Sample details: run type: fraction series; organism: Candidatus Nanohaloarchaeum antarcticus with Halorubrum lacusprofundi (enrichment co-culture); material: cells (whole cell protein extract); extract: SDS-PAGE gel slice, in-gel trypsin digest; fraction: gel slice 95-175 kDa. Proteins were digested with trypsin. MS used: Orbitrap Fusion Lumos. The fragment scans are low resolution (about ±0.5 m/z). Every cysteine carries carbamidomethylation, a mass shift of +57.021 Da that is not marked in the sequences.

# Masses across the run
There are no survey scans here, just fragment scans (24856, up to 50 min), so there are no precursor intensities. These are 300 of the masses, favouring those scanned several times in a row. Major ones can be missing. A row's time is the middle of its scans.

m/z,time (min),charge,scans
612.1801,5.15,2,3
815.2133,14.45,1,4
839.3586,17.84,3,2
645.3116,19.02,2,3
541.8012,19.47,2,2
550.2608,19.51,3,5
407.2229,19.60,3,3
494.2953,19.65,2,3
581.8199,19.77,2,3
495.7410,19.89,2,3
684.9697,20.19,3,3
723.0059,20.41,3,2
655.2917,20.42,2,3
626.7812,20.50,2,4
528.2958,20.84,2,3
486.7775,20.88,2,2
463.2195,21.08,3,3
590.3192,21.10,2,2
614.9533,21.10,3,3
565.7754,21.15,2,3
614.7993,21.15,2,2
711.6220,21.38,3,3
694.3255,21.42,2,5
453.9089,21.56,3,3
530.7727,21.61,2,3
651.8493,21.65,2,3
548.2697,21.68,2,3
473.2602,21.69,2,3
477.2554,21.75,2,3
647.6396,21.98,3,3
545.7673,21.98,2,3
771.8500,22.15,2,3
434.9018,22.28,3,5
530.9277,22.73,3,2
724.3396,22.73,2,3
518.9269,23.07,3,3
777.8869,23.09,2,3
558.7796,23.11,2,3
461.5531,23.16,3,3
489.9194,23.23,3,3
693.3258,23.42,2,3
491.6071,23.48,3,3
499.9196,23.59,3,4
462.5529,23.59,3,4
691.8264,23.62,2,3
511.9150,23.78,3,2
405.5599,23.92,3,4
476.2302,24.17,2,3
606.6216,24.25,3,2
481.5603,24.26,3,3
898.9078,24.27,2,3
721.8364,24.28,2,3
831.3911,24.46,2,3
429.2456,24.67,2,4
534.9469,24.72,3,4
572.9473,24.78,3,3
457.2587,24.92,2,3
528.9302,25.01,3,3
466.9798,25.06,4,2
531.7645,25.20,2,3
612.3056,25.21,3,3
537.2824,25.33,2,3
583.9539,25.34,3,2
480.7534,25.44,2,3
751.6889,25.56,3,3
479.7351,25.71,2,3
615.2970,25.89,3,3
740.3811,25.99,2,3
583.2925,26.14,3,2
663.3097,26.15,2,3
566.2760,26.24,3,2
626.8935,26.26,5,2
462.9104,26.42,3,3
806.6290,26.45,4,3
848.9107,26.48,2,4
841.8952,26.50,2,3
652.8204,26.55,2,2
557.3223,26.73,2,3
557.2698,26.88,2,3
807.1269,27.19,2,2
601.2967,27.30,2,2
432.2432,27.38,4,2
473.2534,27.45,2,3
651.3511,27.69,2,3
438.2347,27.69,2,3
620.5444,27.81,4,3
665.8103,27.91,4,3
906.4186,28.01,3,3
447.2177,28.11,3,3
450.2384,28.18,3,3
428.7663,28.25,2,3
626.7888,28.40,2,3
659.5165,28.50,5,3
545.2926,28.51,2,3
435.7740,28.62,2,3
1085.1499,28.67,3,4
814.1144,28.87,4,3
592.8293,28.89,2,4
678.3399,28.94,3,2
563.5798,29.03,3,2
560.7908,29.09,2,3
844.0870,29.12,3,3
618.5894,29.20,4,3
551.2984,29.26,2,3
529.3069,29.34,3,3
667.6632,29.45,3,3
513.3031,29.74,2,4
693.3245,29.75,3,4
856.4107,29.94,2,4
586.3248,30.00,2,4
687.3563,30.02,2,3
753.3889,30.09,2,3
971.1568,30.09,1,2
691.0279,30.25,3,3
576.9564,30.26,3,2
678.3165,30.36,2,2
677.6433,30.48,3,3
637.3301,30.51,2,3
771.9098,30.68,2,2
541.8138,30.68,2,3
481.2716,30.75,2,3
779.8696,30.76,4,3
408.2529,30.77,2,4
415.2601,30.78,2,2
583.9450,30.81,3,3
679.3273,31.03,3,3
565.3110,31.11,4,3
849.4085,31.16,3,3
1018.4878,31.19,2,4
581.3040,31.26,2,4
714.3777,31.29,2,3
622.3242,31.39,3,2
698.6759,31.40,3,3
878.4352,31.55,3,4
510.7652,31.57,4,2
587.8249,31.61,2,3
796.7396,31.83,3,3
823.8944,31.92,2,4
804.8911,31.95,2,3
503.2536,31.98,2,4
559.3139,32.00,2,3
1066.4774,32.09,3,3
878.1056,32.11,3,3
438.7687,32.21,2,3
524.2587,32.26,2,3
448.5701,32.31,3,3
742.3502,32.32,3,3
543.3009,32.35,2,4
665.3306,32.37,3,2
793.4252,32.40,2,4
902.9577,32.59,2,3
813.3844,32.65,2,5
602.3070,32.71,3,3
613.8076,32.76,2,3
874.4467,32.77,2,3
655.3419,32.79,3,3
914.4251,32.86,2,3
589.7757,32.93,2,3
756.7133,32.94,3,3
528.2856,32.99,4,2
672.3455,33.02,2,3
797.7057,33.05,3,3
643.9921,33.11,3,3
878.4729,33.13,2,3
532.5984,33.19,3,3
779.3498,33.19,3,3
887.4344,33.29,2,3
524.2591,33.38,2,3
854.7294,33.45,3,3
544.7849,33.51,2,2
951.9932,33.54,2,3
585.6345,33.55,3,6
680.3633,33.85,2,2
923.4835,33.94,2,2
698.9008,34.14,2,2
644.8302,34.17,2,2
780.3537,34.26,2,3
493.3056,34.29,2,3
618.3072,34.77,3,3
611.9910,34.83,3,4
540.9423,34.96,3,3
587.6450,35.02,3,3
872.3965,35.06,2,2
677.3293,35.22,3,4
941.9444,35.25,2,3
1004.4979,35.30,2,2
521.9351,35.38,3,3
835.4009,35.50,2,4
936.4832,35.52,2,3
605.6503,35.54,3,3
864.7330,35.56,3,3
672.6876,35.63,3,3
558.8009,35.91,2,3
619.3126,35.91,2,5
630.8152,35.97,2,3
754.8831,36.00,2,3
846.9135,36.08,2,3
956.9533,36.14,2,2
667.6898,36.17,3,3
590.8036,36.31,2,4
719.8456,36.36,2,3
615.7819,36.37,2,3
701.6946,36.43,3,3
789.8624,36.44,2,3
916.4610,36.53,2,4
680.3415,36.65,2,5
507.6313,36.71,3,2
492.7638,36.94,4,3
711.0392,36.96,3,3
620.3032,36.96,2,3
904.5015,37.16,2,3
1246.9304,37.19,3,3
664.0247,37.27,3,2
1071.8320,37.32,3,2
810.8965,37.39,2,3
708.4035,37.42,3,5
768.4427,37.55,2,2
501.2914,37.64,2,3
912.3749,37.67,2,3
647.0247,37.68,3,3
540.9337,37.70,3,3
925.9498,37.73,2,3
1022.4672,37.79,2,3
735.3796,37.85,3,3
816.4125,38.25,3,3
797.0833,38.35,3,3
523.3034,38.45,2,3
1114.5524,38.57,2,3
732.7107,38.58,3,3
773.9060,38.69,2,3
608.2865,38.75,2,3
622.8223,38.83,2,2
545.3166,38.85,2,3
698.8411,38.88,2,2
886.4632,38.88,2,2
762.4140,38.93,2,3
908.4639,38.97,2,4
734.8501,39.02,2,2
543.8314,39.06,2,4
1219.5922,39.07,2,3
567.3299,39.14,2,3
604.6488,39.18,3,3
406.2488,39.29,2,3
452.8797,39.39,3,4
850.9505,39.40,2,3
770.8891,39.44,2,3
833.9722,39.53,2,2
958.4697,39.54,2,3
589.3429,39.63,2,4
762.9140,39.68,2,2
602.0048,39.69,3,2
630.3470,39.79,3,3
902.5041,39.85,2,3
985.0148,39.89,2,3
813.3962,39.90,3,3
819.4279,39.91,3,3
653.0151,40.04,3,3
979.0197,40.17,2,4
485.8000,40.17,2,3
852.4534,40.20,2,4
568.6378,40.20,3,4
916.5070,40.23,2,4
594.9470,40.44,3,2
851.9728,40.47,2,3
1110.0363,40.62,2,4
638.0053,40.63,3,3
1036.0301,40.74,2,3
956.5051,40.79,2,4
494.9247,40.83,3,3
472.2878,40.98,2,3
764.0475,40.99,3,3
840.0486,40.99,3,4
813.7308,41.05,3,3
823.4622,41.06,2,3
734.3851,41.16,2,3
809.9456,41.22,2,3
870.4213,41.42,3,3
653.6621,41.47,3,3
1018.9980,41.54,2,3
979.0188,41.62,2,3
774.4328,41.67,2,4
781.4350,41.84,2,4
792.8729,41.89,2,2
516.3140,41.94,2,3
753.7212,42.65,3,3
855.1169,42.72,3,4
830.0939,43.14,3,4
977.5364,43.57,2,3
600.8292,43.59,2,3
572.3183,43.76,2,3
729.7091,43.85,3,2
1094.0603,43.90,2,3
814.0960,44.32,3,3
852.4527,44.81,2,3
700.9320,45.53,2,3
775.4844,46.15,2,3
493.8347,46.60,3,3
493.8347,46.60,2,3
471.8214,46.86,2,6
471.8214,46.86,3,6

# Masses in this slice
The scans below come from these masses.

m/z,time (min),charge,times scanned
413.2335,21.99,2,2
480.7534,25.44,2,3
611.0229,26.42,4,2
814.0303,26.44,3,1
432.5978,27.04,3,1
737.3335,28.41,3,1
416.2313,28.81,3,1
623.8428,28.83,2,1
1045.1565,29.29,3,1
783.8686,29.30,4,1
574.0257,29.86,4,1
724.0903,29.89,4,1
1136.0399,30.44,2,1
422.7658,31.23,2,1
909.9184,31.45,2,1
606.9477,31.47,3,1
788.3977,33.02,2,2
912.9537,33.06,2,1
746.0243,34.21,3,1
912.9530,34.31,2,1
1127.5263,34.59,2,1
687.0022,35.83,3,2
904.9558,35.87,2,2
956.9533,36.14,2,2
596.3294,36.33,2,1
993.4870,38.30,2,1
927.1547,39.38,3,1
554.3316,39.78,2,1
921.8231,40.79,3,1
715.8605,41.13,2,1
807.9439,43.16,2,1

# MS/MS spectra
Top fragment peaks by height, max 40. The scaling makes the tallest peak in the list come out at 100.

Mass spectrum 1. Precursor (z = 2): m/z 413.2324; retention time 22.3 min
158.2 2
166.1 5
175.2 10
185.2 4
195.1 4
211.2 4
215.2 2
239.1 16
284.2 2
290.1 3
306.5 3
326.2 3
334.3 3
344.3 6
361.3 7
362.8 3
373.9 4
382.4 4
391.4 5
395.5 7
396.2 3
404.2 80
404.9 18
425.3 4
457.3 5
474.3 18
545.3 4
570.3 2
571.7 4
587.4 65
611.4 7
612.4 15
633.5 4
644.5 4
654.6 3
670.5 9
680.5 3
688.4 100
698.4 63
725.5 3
Labelled peaks: y1 at 175.2, y3 at 361.3, y4 at 474.3, y5 at 587.4, y6 at 688.4, b2 at 239.1, y1-NH3 at 158.2, y3-NH3 at 344.3, y4-NH3 at 457.3, y6-H2O at 670.5, b3-H2O at 334.3, a2 at 211.2, prec-H2O²⁺ at 404.2
Leading candidate: HTLIGER
Match confidence: very strong, 99%

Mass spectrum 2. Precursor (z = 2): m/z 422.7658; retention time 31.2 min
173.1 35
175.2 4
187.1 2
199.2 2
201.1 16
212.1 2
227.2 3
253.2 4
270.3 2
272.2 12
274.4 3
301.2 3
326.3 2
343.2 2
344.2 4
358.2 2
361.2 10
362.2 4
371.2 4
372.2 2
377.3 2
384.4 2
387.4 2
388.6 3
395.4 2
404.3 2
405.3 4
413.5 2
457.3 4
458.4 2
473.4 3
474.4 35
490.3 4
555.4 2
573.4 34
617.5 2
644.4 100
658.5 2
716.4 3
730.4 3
Labelled peaks: y1 at 175.2, y3 at 361.2, y4 at 474.4, y5 at 573.4, y6 at 644.4, b2 at 201.1, b3 at 272.2, b4 at 371.2, y3-NH3 at 344.2, y4-NH3 at 457.3, y5-H2O at 555.4, a2 at 173.1
Leading candidate: SLAVLSVR
Match confidence: very strong, 99%

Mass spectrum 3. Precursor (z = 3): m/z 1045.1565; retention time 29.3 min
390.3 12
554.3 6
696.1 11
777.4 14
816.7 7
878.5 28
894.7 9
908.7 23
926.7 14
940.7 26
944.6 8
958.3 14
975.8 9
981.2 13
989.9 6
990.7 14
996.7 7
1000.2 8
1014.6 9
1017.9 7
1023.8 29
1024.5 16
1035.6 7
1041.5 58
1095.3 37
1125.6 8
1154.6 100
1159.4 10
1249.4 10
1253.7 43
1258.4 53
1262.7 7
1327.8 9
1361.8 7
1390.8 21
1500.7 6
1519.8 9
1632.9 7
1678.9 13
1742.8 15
Labelled peaks: y3 at 390.3, y7 at 777.4, y8 at 878.5, y10 at 1154.6, y11 at 1253.7, y12 at 1390.8, y12²⁺ at 696.1, y13 at 1519.8, y14 at 1632.9, y19²⁺ at 1095.3, y20²⁺ at 1159.4, y22²⁺ at 1258.4, b10 at 944.6, b15 at 1500.7, b17 at 1742.8, b18²⁺ at 940.7, b19²⁺ at 989.9, y22-H2O²⁺ at 1249.4, b19-H2O²⁺ or b28-H2O³⁺ at 981.2, y9-NH3 or b11-NH3 at 1024.5, y9 or b11 at 1041.5
Leading candidate: AGPSTGM[Oxidation]PTKPEQSDLEHVLYTSQGDSQR picked at isotope +1
Match confidence: strong, 90%

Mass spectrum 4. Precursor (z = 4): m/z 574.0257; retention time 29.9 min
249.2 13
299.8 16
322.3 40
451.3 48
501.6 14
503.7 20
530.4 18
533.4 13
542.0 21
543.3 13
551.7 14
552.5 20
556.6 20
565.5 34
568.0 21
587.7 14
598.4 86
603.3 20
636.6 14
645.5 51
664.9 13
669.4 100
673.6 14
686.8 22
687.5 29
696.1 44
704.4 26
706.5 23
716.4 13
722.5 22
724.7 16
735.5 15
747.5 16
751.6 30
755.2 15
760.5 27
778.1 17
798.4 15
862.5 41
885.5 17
Labelled peaks: no ion series assigned
Leading candidate: not identified

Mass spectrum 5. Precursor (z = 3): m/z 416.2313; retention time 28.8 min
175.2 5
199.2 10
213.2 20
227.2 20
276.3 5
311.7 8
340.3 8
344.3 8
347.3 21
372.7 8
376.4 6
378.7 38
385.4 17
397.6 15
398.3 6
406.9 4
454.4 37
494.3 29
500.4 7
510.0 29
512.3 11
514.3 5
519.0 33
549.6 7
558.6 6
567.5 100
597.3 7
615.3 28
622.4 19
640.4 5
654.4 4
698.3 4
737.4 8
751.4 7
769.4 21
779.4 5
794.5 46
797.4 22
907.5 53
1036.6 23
Labelled peaks: y1 at 175.2, y2 at 276.3, y3 at 347.3, y4 at 494.3, y5 at 622.4, y5²⁺ at 311.7, y6 at 737.4, y7 at 794.5, y7²⁺ at 397.6, y8 at 907.5, y8²⁺ at 454.4, y9 at 1036.6, y9²⁺ at 519.0, y10²⁺ at 567.5, y10³⁺ at 378.7, b3 at 340.3, b4²⁺ at 227.2, y9-H2O²⁺ at 510.0, y10-H2O²⁺ at 558.6
Leading candidate: IPELGDKFATR
Match confidence: very strong, 99%

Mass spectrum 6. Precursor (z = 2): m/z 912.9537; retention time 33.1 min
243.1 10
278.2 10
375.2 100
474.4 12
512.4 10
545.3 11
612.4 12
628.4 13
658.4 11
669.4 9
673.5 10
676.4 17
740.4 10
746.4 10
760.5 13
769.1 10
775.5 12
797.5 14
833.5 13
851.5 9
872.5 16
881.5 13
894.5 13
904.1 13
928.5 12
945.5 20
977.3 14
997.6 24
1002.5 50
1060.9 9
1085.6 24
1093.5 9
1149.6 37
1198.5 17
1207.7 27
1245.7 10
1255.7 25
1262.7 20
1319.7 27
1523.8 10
Labelled peaks: y2 at 278.2, y3 at 375.2, y4 at 474.4, y6 at 673.5, y7 at 760.5, y9 at 945.5, y10 at 1002.5, y11 at 1149.6, y12 at 1262.7, y13 at 1319.7, y15 at 1523.8, b7 at 676.4, y9-NH3 at 928.5, y12-NH3 at 1245.7, b7-H2O at 658.4, y5 or b6-H2O at 545.3, prec-H2O²⁺ at 904.1
Leading candidate: TSLGFGLM[Oxidation]GGQSQAVPMK
Match confidence: very strong, 99%

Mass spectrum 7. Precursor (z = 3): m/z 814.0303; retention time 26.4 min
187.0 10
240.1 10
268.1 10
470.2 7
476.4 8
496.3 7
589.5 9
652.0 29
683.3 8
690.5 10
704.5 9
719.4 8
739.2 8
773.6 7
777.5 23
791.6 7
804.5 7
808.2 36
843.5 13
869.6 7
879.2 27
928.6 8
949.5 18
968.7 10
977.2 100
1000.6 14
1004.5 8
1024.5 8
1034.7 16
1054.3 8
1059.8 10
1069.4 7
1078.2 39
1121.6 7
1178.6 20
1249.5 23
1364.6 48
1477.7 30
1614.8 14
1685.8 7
Labelled peaks: y4 at 496.3, y6 at 690.5, y7 at 777.5, y9 at 949.5, y11 at 1121.6, y12 at 1178.6, y13 at 1249.5, y14 at 1364.6, y15 at 1477.7, y15²⁺ at 739.2, y16 at 1614.8, y17 at 1685.8, y17²⁺ at 843.5, y18²⁺ at 879.2, y19²⁺ at 928.6, y20²⁺ at 977.2, y21²⁺ at 1034.7, y22²⁺ at 1078.2, y22³⁺ at 719.4, b2 at 187.0, b3-H2O at 268.1, b5-H2O at 470.2
Leading candidate: EGVSDPVAAHIDAGGDGDSGHAYSR
Match confidence: very strong, 99%

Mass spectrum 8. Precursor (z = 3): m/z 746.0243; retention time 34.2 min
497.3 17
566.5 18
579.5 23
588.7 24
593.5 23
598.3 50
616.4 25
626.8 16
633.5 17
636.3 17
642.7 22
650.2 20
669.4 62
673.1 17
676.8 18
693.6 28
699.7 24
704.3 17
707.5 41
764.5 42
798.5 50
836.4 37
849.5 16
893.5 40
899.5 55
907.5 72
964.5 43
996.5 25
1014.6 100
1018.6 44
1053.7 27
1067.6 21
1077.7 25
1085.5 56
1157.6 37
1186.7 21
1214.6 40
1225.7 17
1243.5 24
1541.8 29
Labelled peaks: y4 at 598.3, y5 at 669.4, y6 at 798.5, y7 at 899.5, y8 at 1014.6, y9 at 1085.5, y10 at 1186.7, y11 at 1243.5, y12²⁺ at 673.1, b5 at 633.5, b9²⁺ at 497.3, b17²⁺ at 893.5, y8-H2O at 996.5, y9-H2O at 1067.6, b5-NH3 at 616.4
Leading candidate: IYDKLAGMTGTADTEAFEFR
Match confidence: very strong, 99%

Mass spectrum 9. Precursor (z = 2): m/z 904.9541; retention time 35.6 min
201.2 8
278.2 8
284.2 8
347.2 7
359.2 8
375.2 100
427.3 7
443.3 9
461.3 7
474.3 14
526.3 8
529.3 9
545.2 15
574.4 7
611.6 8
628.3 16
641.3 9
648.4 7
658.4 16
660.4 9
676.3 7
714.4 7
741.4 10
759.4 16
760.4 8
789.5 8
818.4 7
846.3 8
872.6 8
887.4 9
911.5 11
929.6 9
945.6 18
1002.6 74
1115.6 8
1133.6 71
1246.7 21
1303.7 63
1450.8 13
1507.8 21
Against scan 6, the neutral mass is about 16.00 Da lighter. Shared peaks include scan 6's b7, y2, y3, y4, y7, y9 and y10. Moved by the same mass: that scan's y11 to 1133.6, y12 to 1246.7, y13 to 1303.7, y15 to 1507.8.
Labelled peaks: y2 at 278.2, y3 at 375.2, y4 at 474.3, y7 at 760.4, y9 at 945.6, y10 at 1002.6, y11 at 1133.6, y12 at 1246.7, y13 at 1303.7, y14 at 1450.8, y15 at 1507.8, b4 at 359.2, b7 at 676.3, y11-H2O at 1115.6, b3-H2O at 284.2, b7-H2O at 658.4, b8-H2O at 789.5, a7 at 648.4, b6-H2O or y5 at 545.2
Leading candidate: TSLGFGLMGGQSQAVPMK
Match confidence: very strong, 99%

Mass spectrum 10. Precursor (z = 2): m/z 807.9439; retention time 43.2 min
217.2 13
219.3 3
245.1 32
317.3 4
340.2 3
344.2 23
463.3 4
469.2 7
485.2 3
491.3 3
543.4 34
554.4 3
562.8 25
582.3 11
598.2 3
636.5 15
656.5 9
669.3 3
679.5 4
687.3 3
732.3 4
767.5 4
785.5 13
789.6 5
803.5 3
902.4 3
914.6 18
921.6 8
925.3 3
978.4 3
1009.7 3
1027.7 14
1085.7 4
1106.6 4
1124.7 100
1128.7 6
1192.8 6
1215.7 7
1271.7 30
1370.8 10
Labelled peaks: y3 at 317.3, y5 at 543.4, y6 at 656.5, y7 at 785.5, y8 at 914.6, y9 at 1027.7, y10 at 1124.7, y10²⁺ at 562.8, y11 at 1271.7, y11²⁺ at 636.5, y12 at 1370.8, b2 at 245.1, b3 at 344.2, b4 at 491.3, y7-H2O at 767.5, y9-H2O at 1009.7, y10-H2O at 1106.6, a2 at 217.2, a4 at 463.3
Leading candidate: MLVFPLEELPELGK
Match confidence: very strong, 99%

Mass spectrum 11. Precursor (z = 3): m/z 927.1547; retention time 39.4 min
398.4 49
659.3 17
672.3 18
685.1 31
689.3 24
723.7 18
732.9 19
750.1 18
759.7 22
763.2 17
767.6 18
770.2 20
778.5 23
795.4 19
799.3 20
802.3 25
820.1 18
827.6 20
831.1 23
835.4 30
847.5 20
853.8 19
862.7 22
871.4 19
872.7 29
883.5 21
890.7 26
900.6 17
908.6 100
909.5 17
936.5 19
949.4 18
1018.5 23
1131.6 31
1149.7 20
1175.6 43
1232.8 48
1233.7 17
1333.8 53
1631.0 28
Labelled peaks: y4 at 398.4, y8 at 908.6, y11 at 1175.6, y12 at 1232.8, y15²⁺ at 767.6, y16 at 1631.0, y17²⁺ at 872.7, b6 at 689.3, b8 at 949.4, b10 at 1149.7, b18²⁺ at 936.5, b6-NH3 at 672.3, b9-H2O at 1018.5, b10-H2O at 1131.6, y13 or y25²⁺ at 1333.8, y8 13C at 909.5, y12 13C at 1233.7
Leading candidate: IGQEM[Oxidation]NLFSIPTVTGPGLPLYHPPGK
Match confidence: strong, 90%

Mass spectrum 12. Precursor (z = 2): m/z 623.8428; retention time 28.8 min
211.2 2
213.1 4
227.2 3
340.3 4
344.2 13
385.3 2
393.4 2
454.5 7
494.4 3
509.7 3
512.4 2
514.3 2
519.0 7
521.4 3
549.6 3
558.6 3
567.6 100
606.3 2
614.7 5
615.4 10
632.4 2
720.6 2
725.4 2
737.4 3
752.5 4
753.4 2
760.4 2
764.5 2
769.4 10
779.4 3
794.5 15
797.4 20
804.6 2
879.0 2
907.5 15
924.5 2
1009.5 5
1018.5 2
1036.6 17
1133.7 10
Same neutral mass as scan 5, at another charge and at about the same time. Shared peaks include scan 5's y4, y6, y7, y8, y8²⁺, y9, y9²⁺ and y10²⁺.
Labelled peaks: y4 at 494.4, y6 at 737.4, y7 at 794.5, y8 at 907.5, y8²⁺ at 454.5, y9 at 1036.6, y9²⁺ at 519.0, y10 at 1133.7, y10²⁺ at 567.6, b2 at 211.2, b3 at 340.3, y6-NH3 at 720.6, y9-H2O at 1018.5, a7 at 725.4
Leading candidate: IPELGDKFATR
Match confidence: very strong, 99%

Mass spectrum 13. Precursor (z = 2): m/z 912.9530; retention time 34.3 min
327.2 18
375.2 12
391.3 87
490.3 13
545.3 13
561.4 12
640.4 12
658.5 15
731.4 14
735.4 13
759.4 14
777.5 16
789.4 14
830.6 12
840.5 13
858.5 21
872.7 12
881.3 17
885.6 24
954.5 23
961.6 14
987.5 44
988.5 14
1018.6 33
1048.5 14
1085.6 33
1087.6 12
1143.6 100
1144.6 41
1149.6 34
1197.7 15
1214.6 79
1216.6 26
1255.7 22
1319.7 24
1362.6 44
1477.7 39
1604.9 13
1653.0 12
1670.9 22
Against scan 9, this peptide measures about 16.00 Da heavier. Shifted by that mass: that scan's y3 to 391.3, y4 to 490.3, y9 to 961.6, y10 to 1018.6, y11 to 1149.6.
Labelled peaks: y3 at 391.3, y4 at 490.3, y5 at 561.4, y9 at 961.6, y10 at 1018.6, y11 at 1149.6, y13 at 1319.7, y7-NH3 at 759.4, b6-H2O at 545.3, b7-H2O at 658.5, b8-H2O at 789.4
Leading candidate: TSLGFGLMGGQSQAVPM[Oxidation]K
Match confidence: strong, 90%

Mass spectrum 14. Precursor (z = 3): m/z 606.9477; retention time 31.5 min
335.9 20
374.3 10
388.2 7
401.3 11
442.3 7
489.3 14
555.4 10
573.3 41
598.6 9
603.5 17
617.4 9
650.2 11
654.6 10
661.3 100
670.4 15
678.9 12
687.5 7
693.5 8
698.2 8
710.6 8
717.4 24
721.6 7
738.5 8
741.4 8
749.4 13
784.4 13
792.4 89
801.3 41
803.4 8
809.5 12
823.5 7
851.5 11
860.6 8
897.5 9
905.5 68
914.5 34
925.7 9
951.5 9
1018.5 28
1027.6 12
Labelled peaks: y3 at 374.3, y4 at 489.3, y6 at 661.3, y7 at 792.4, y8 at 905.5, y9 at 1018.5, b3 at 388.2, b5 at 573.3, b6 at 670.4, b6²⁺ at 335.9, b7 at 801.3, b7²⁺ at 401.3, b8 at 914.5, b9 at 1027.6, y12-H2O²⁺ at 678.9, b5-H2O at 555.4, b7-NH3 at 784.4, b8-NH3 at 897.5
Leading candidate: MQQGQPMIIMGDDAQR
Match confidence: very strong, 99%

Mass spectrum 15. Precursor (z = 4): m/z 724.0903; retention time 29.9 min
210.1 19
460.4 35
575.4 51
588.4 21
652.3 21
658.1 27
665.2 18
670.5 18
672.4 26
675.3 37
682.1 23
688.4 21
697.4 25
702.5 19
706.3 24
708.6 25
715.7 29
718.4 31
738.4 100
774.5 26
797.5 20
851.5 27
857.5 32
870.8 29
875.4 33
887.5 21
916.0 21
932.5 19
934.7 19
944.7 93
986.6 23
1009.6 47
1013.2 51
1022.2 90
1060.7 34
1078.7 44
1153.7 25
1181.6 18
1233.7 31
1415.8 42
Labelled peaks: y4 at 460.4, y5 at 575.4, y6 at 738.4, y7 at 851.5, y9 at 1009.6, y11 at 1181.6, y13 at 1415.8, y13²⁺ at 708.6, y16²⁺ at 916.0, y17²⁺ at 944.7, y19²⁺ at 1060.7, y21²⁺ at 1153.7, b6 at 588.4, b8 at 774.5, b9 at 875.4, b19²⁺ at 986.6, b19³⁺ at 658.1, b20²⁺ at 1022.2, b20³⁺ at 682.1, b21²⁺ at 1078.7, b20-H2O²⁺ at 1013.2
Leading candidate: KSSSVVGETMGDYHPHGDSAIYDTLAR
Match confidence: very strong, 99%

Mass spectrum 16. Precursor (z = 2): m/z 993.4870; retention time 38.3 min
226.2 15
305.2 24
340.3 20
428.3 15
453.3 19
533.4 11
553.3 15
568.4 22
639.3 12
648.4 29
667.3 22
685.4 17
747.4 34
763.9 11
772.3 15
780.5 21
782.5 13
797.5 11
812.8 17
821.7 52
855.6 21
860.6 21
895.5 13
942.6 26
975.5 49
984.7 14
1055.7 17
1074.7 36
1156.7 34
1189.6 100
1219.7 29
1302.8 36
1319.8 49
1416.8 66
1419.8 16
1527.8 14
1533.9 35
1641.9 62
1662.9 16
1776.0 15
Labelled peaks: y3 at 305.2, y5 at 533.4, y6 at 648.4, y7 at 747.4, y8 at 860.6, y9 at 975.5, y10 at 1074.7, y11 at 1189.6, y12 at 1302.8, y13 at 1416.8, y15 at 1641.9, y15²⁺ at 821.7, b8 at 797.5, y14-NH3 at 1527.8, b3-H2O at 226.2, b6-NH3 at 553.3, b7-NH3 at 667.3, b8-NH3 at 780.5, b9-NH3 at 895.5, prec-H2O²⁺ at 984.7
Leading candidate: GGETPQNIDVDIVDDITGK
Match confidence: very strong, 99%

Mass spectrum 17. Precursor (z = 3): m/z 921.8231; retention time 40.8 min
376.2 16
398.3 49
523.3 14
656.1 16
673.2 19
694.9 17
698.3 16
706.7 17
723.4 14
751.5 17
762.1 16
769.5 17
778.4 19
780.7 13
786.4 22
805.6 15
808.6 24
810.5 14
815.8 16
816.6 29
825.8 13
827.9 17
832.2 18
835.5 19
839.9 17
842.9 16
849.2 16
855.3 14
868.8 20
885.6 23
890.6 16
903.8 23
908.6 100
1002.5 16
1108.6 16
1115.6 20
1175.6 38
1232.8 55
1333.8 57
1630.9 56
Compared with scan 11, the neutral mass is about 15.99 Da lighter. The peaks in common include that scan's y4, y8, y11, y12 and y16. Shifted by that mass: that scan's b6 to 673.2.
Labelled peaks: y4 at 398.3, y6 at 698.3, y8 at 908.6, y11 at 1175.6, y12 at 1232.8, y13 at 1333.8, y16 at 1630.9, b6 at 673.2, b7 at 786.4, y8-H2O at 890.6, b9-H2O at 1002.5, b10-H2O or b21²⁺ at 1115.6
Leading candidate: IGQEMNLFSIPTVTGPGLPLYHPPGK
Match confidence: strong, 90%

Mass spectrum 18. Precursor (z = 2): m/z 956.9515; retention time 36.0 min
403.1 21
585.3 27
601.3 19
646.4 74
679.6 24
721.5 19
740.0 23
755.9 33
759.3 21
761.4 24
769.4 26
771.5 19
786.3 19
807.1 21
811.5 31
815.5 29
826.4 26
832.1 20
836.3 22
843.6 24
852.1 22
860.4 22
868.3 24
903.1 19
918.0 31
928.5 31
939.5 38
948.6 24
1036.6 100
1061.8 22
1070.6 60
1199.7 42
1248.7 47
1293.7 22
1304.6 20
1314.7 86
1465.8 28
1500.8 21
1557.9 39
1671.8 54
Labelled peaks: y5 at 403.1, y7 at 646.4, y8 at 761.4, y9 at 860.4, y11 at 1070.6, y12 at 1199.7, y13 at 1314.7, y14 at 1500.8, y15 at 1557.9, y16 at 1671.8, b7-NH3 at 826.4, b8-NH3 at 939.5, a7 at 815.5, a8 at 928.5
Leading candidate: IQNGWDEIPVDGWGGGGR
Match confidence: very strong, 99%

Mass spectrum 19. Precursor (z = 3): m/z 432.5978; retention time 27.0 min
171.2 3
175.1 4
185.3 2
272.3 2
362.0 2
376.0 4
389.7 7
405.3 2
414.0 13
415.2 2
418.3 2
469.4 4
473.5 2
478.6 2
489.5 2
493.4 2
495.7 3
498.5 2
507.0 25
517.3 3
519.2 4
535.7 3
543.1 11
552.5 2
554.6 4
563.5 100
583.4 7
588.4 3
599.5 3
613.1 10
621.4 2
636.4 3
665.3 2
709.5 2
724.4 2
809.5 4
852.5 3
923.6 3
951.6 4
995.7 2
Labelled peaks: y1 at 175.1, y11²⁺ at 507.0, y12²⁺ at 563.5, b2 at 171.2, b10 at 852.5, b11 at 923.6, y11-NH3 at 995.7, b8-H2O at 621.4
Leading candidate: GLLGIGAGNVAVVR
Match confidence: very strong, 99%

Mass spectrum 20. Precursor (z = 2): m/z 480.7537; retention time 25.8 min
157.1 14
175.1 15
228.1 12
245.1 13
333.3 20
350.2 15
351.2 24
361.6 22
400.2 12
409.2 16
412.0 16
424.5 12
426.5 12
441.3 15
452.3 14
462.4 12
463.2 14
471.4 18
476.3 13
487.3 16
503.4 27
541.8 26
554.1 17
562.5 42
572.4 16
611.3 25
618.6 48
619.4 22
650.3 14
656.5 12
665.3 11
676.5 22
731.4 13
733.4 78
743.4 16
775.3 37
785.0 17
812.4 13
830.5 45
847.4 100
Labelled peaks: y3 at 333.3, y5 at 503.4, y6 at 618.6, y7 at 733.4, y8 at 847.4, y8²⁺ at 424.5, b2 at 228.1, y8-NH3 at 830.5, b4-NH3 at 441.3, b6-NH3 at 611.3, a5 at 487.3
Leading candidate: LNDDGISVK
Match confidence: very strong, 98%

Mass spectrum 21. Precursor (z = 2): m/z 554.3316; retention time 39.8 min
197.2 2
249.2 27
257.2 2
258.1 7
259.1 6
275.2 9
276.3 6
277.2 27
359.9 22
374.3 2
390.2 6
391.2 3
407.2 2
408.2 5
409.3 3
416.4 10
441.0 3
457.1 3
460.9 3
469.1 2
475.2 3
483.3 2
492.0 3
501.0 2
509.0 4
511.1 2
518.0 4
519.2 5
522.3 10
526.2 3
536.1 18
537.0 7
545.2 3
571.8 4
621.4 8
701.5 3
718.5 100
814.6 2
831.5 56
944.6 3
Labelled peaks: no ion series assigned
Leading candidate: no confident match

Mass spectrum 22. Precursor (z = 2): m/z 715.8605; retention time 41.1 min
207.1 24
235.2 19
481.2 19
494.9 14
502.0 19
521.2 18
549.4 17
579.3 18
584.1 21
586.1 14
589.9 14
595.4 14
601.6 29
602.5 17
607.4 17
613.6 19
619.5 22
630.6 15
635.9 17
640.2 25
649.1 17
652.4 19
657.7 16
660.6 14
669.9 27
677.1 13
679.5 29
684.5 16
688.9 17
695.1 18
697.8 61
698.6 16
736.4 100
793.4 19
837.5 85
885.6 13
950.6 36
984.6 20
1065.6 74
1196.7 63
Labelled peaks: y6 at 736.4, y7 at 837.5, y8 at 950.6, y9 at 1065.6, y10 at 1196.7, b2 at 235.2, b4 at 481.2, y10-H2O²⁺ at 589.9, a2 at 207.1
Leading candidate: AYMDITPFLGFR
Match confidence: strong, 90%

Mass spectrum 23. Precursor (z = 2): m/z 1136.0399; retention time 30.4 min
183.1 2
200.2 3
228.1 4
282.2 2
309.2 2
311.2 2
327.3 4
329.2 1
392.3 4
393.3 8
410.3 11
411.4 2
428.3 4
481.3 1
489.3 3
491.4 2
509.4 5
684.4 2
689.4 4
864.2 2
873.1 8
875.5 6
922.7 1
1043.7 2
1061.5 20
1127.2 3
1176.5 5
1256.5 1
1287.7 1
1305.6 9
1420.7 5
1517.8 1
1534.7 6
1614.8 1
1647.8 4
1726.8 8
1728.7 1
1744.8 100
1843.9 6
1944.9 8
Labelled peaks: y5 at 489.3, y7 at 689.4, y9 at 875.5, y11 at 1061.5, y12 at 1176.5, y13 at 1305.6, y14 at 1420.7, y15 at 1534.7, y16 at 1647.8, y17 at 1744.8, y17²⁺ at 873.1, y18 at 1843.9, y19 at 1944.9, b2 at 228.1, b3 at 327.3, b4 at 428.3, y11-H2O at 1043.7, y13-H2O at 1287.7, y17-H2O at 1726.8, b3-H2O at 309.2, b4-H2O at 410.3, b5-H2O at 509.4, a2 at 200.2, prec-H2O²⁺ at 1127.2
Leading candidate: QVVTVPLNDEDGEGEAETGVGR
Match confidence: very strong, 99%

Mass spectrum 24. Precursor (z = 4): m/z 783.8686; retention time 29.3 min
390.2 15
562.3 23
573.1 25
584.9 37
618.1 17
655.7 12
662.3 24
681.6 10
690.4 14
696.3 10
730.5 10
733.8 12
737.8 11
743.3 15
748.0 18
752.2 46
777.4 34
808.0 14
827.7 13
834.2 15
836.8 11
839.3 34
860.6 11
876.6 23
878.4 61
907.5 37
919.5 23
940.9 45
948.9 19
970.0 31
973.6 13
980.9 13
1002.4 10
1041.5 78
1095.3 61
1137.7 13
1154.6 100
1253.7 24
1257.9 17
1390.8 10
Labelled peaks: y3 at 390.2, y5 at 562.3, y6 at 690.4, y7 at 777.4, y8 at 878.4, y10 at 1154.6, y11 at 1253.7, y12 at 1390.8, y19²⁺ at 1095.3, y19³⁺ at 730.5, y22³⁺ at 839.3, y24³⁺ at 907.5, y26³⁺ at 970.0, y27³⁺ at 1002.4, b18²⁺ or y25³⁺ at 940.9, y9 or b11 at 1041.5
Leading candidate: AGPSTGM[Oxidation]PTKPEQSDLEHVLYTSQGDSQR
Match confidence: very strong, 99%

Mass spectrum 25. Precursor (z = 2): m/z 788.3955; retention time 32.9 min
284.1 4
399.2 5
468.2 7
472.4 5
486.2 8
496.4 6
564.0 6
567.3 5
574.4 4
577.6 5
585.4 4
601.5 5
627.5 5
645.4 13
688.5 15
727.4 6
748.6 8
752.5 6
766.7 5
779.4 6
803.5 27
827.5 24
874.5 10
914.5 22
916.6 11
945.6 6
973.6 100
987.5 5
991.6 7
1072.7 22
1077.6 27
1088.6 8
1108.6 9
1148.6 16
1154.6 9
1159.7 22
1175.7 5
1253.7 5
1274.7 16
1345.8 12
Labelled peaks: y4 at 472.4, y5 at 601.5, y6 at 688.5, y7 at 803.5, y8 at 916.6, y9 at 973.6, y10 at 1072.7, y11 at 1159.7, y12 at 1274.7, y13 at 1345.8, b3-H2O at 284.1, b4-H2O at 399.2, b5-H2O at 486.2, b6-H2O at 585.4, prec-H2O²⁺ at 779.4
Leading candidate: ETADSVGIDSELALR
Match confidence: very strong, 99%

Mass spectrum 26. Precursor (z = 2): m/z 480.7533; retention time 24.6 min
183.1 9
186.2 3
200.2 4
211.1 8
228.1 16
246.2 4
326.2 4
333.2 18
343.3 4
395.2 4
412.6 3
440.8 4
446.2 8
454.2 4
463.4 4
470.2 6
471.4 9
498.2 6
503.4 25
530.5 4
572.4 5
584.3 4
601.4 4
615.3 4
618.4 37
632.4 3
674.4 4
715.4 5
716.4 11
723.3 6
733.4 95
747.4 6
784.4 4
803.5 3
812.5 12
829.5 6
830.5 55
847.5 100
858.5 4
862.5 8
The same precursor as scan 20. The peaks in common include that scan's b2, y3, y5, y6, y7 and y8.
Labelled peaks: y2 at 246.2, y3 at 333.2, y4 at 446.2, y5 at 503.4, y6 at 618.4, y7 at 733.4, y8 at 847.5, b2 at 228.1, b3 at 343.3, y6-NH3 at 601.4, y7-NH3 at 716.4, y8-H2O at 829.5, y8-NH3 at 830.5, b2-NH3 at 211.1, b3-NH3 at 326.2, b5-NH3 at 498.2, a2 at 200.2
Leading candidate: LNDDGISVK
Match confidence: very strong, 99%

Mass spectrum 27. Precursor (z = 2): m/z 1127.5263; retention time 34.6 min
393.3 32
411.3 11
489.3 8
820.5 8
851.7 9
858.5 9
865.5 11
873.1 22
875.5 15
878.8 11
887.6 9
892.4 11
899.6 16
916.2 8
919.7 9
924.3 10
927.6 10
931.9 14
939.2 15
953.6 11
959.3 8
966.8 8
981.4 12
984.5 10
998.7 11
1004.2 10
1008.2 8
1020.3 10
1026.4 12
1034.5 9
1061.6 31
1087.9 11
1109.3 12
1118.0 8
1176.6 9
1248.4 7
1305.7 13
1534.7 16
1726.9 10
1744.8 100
Relative to scan 23, this peptide measures about 17.03 Da lighter. Recurring here: that scan's y5, y9, y11, y12, y13, y15, y17 and y17²⁺. Moved by the same mass: that scan's b4 to 411.3.
Labelled peaks: y5 at 489.3, y9 at 875.5, y11 at 1061.6, y12 at 1176.6, y13 at 1305.7, y15 at 1534.7, y17 at 1744.8, y17²⁺ at 873.1, b4 at 411.3, y9-NH3 at 858.5, b4-H2O at 393.3
Leading candidate: [Gln->pyro-Glu]-QVVTVPLNDEDGEGEAETGVGR
Match confidence: strong, 90%

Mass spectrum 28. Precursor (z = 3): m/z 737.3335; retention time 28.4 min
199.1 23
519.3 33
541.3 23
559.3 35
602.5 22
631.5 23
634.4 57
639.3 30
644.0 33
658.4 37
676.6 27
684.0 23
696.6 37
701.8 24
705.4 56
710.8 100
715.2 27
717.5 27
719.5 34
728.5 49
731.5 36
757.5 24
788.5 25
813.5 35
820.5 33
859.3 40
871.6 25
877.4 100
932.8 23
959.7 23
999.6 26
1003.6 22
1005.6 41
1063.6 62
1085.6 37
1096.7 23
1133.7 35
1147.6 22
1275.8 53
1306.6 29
Labelled peaks: y5 at 519.3, y6 at 634.4, y7 at 705.4, y8 at 820.5, y9 at 877.4, y11 at 1063.6, y14 at 1306.6, b7 at 676.6, b12 at 1147.6, y21-H2O²⁺ at 1003.6, b6-H2O at 559.3, b8-H2O at 757.5, b7-H2O or b14-H2O²⁺ at 658.4, prec-H2O³⁺ at 731.5
Leading candidate: VSMSATVVEGGEGEGDADASSVR
Match confidence: strong, 90%

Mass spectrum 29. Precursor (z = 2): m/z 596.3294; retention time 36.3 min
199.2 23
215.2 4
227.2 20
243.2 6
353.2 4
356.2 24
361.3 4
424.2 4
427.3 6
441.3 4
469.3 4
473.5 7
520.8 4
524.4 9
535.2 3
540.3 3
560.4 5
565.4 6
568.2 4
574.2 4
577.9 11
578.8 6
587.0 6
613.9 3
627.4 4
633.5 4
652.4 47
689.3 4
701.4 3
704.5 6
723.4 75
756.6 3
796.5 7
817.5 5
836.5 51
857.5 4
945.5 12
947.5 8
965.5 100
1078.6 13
Labelled peaks: y2 at 361.3, y3 at 524.4, y5 at 652.4, y6 at 723.4, y7 at 836.5, y8 at 965.5, y9 at 1078.6, b2 at 227.2, b3 at 356.2, b4 at 469.3, b5 at 540.3, y8-H2O at 947.5, a2 at 199.2, a4 at 441.3
Leading candidate: LLEIAGAYWR
Match confidence: very strong, 99%

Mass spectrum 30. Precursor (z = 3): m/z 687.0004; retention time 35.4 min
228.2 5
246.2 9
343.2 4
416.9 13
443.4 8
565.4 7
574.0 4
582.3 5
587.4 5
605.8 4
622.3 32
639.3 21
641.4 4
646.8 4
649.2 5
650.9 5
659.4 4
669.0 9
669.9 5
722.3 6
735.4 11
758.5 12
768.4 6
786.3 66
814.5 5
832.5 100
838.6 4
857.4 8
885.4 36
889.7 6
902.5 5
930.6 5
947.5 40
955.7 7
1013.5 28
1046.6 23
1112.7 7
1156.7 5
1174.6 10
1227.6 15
Labelled peaks: y2 at 246.2, y5 at 565.4, y6 at 622.3, y7 at 735.4, y8 at 832.5, y8²⁺ at 416.9, y9 at 947.5, y10 at 1046.6, y11 at 1174.6, b5 at 582.3, b6 at 639.3, b7 at 786.3, b8 at 885.4, b8²⁺ at 443.4, b9 at 1013.5, b10 at 1112.7, b11 at 1227.6, y2-H2O at 228.2, y3-H2O at 343.2, y8-H2O at 814.5, y11-H2O at 1156.7, b7-H2O at 768.4, a7 at 758.5, a8 at 857.4
Leading candidate: HVTDEGFVQVDPLGGFDAR
Match confidence: very strong, 99%

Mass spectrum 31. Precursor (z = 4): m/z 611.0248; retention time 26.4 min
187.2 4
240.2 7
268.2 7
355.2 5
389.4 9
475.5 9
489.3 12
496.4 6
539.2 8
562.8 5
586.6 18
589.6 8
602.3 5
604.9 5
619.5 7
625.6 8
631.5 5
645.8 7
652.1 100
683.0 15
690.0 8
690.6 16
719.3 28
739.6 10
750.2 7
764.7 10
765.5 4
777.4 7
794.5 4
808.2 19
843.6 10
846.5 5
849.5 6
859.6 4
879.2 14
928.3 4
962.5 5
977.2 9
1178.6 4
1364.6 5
Labelled peaks: y4 at 496.4, y6 at 690.6, y7 at 777.4, y7²⁺ at 389.4, y9²⁺ at 475.5, y12 at 1178.6, y13²⁺ at 625.6, y14 at 1364.6, y14²⁺ at 683.0, y15²⁺ at 739.6, y16²⁺ at 808.2, y17²⁺ at 843.6, y17³⁺ at 562.8, y18²⁺ at 879.2, y18³⁺ at 586.6, y19³⁺ at 619.5, y20²⁺ at 977.2, y20³⁺ at 652.1, y22³⁺ at 719.3, b2 at 187.2, b3-H2O at 268.2, b4-H2O at 355.2
Leading candidate: EGVSDPVAAHIDAGGDGDSGHAYSR picked at isotope +1
Match confidence: very strong, 99%

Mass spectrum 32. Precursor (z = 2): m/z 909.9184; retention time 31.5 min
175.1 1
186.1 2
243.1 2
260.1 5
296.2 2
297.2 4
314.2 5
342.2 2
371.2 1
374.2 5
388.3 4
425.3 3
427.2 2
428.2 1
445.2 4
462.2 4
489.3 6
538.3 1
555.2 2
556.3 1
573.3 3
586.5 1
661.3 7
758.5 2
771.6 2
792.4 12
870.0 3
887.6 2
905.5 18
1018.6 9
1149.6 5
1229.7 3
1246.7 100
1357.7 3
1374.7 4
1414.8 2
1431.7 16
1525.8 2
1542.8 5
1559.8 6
Same neutral mass as scan 14, in a different charge state and at about the same time. Shared peaks include scan 14's b3, b5, y3, y4, y6, y7, y8 and y9.
Labelled peaks: y1 at 175.1, y3 at 374.2, y4 at 489.3, y6 at 661.3, y7 at 792.4, y8 at 905.5, y9 at 1018.6, y10 at 1149.6, y11 at 1246.7, y12 at 1374.7, y13 at 1431.7, y14 at 1559.8, b2 at 260.1, b3 at 388.3, b4 at 445.2, b5 at 573.3, y11-NH3 at 1229.7, y12-NH3 at 1357.7, y13-NH3 at 1414.8, y14-NH3 at 1542.8, y14-H2O²⁺ at 771.6, b2-NH3 at 243.1, b3-NH3 at 371.2, b4-H2O at 427.2, b5-H2O at 555.2
Leading candidate: MQQGQPMIIMGDDAQR
Match confidence: very strong, 99%

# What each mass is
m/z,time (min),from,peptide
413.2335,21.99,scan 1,HTLIGER
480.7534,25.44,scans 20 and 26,LNDDGISVK
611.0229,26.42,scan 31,EGVSDPVAAHIDAGGDGDSGHAYSR picked at isotope +1
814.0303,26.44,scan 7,EGVSDPVAAHIDAGGDGDSGHAYSR
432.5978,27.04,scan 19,GLLGIGAGNVAVVR
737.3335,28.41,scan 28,VSMSATVVEGGEGEGDADASSVR
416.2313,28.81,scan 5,IPELGDKFATR
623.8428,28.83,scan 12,IPELGDKFATR
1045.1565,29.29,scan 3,AGPSTGM[Oxidation]PTKPEQSDLEHVLYTSQGDSQR picked at isotope +1
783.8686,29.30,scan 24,AGPSTGM[Oxidation]PTKPEQSDLEHVLYTSQGDSQR
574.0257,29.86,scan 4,no label
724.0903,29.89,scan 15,KSSSVVGETMGDYHPHGDSAIYDTLAR
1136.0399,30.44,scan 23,QVVTVPLNDEDGEGEAETGVGR
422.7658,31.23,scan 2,SLAVLSVR
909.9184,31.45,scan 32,MQQGQPMIIMGDDAQR
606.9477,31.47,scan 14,MQQGQPMIIMGDDAQR
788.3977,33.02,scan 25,ETADSVGIDSELALR
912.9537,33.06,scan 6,TSLGFGLM[Oxidation]GGQSQAVPMK
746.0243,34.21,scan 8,IYDKLAGMTGTADTEAFEFR
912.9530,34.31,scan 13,TSLGFGLMGGQSQAVPM[Oxidation]K
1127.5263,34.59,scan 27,[Gln->pyro-Glu]-QVVTVPLNDEDGEGEAETGVGR
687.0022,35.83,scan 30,HVTDEGFVQVDPLGGFDAR
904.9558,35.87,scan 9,TSLGFGLMGGQSQAVPMK
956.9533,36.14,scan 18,IQNGWDEIPVDGWGGGGR
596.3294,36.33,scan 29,LLEIAGAYWR
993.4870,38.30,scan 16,GGETPQNIDVDIVDDITGK
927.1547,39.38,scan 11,IGQEM[Oxidation]NLFSIPTVTGPGLPLYHPPGK
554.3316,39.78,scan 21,no label
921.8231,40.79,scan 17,IGQEMNLFSIPTVTGPGLPLYHPPGK
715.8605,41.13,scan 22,AYMDITPFLGFR
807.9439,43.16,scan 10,MLVFPLEELPELGK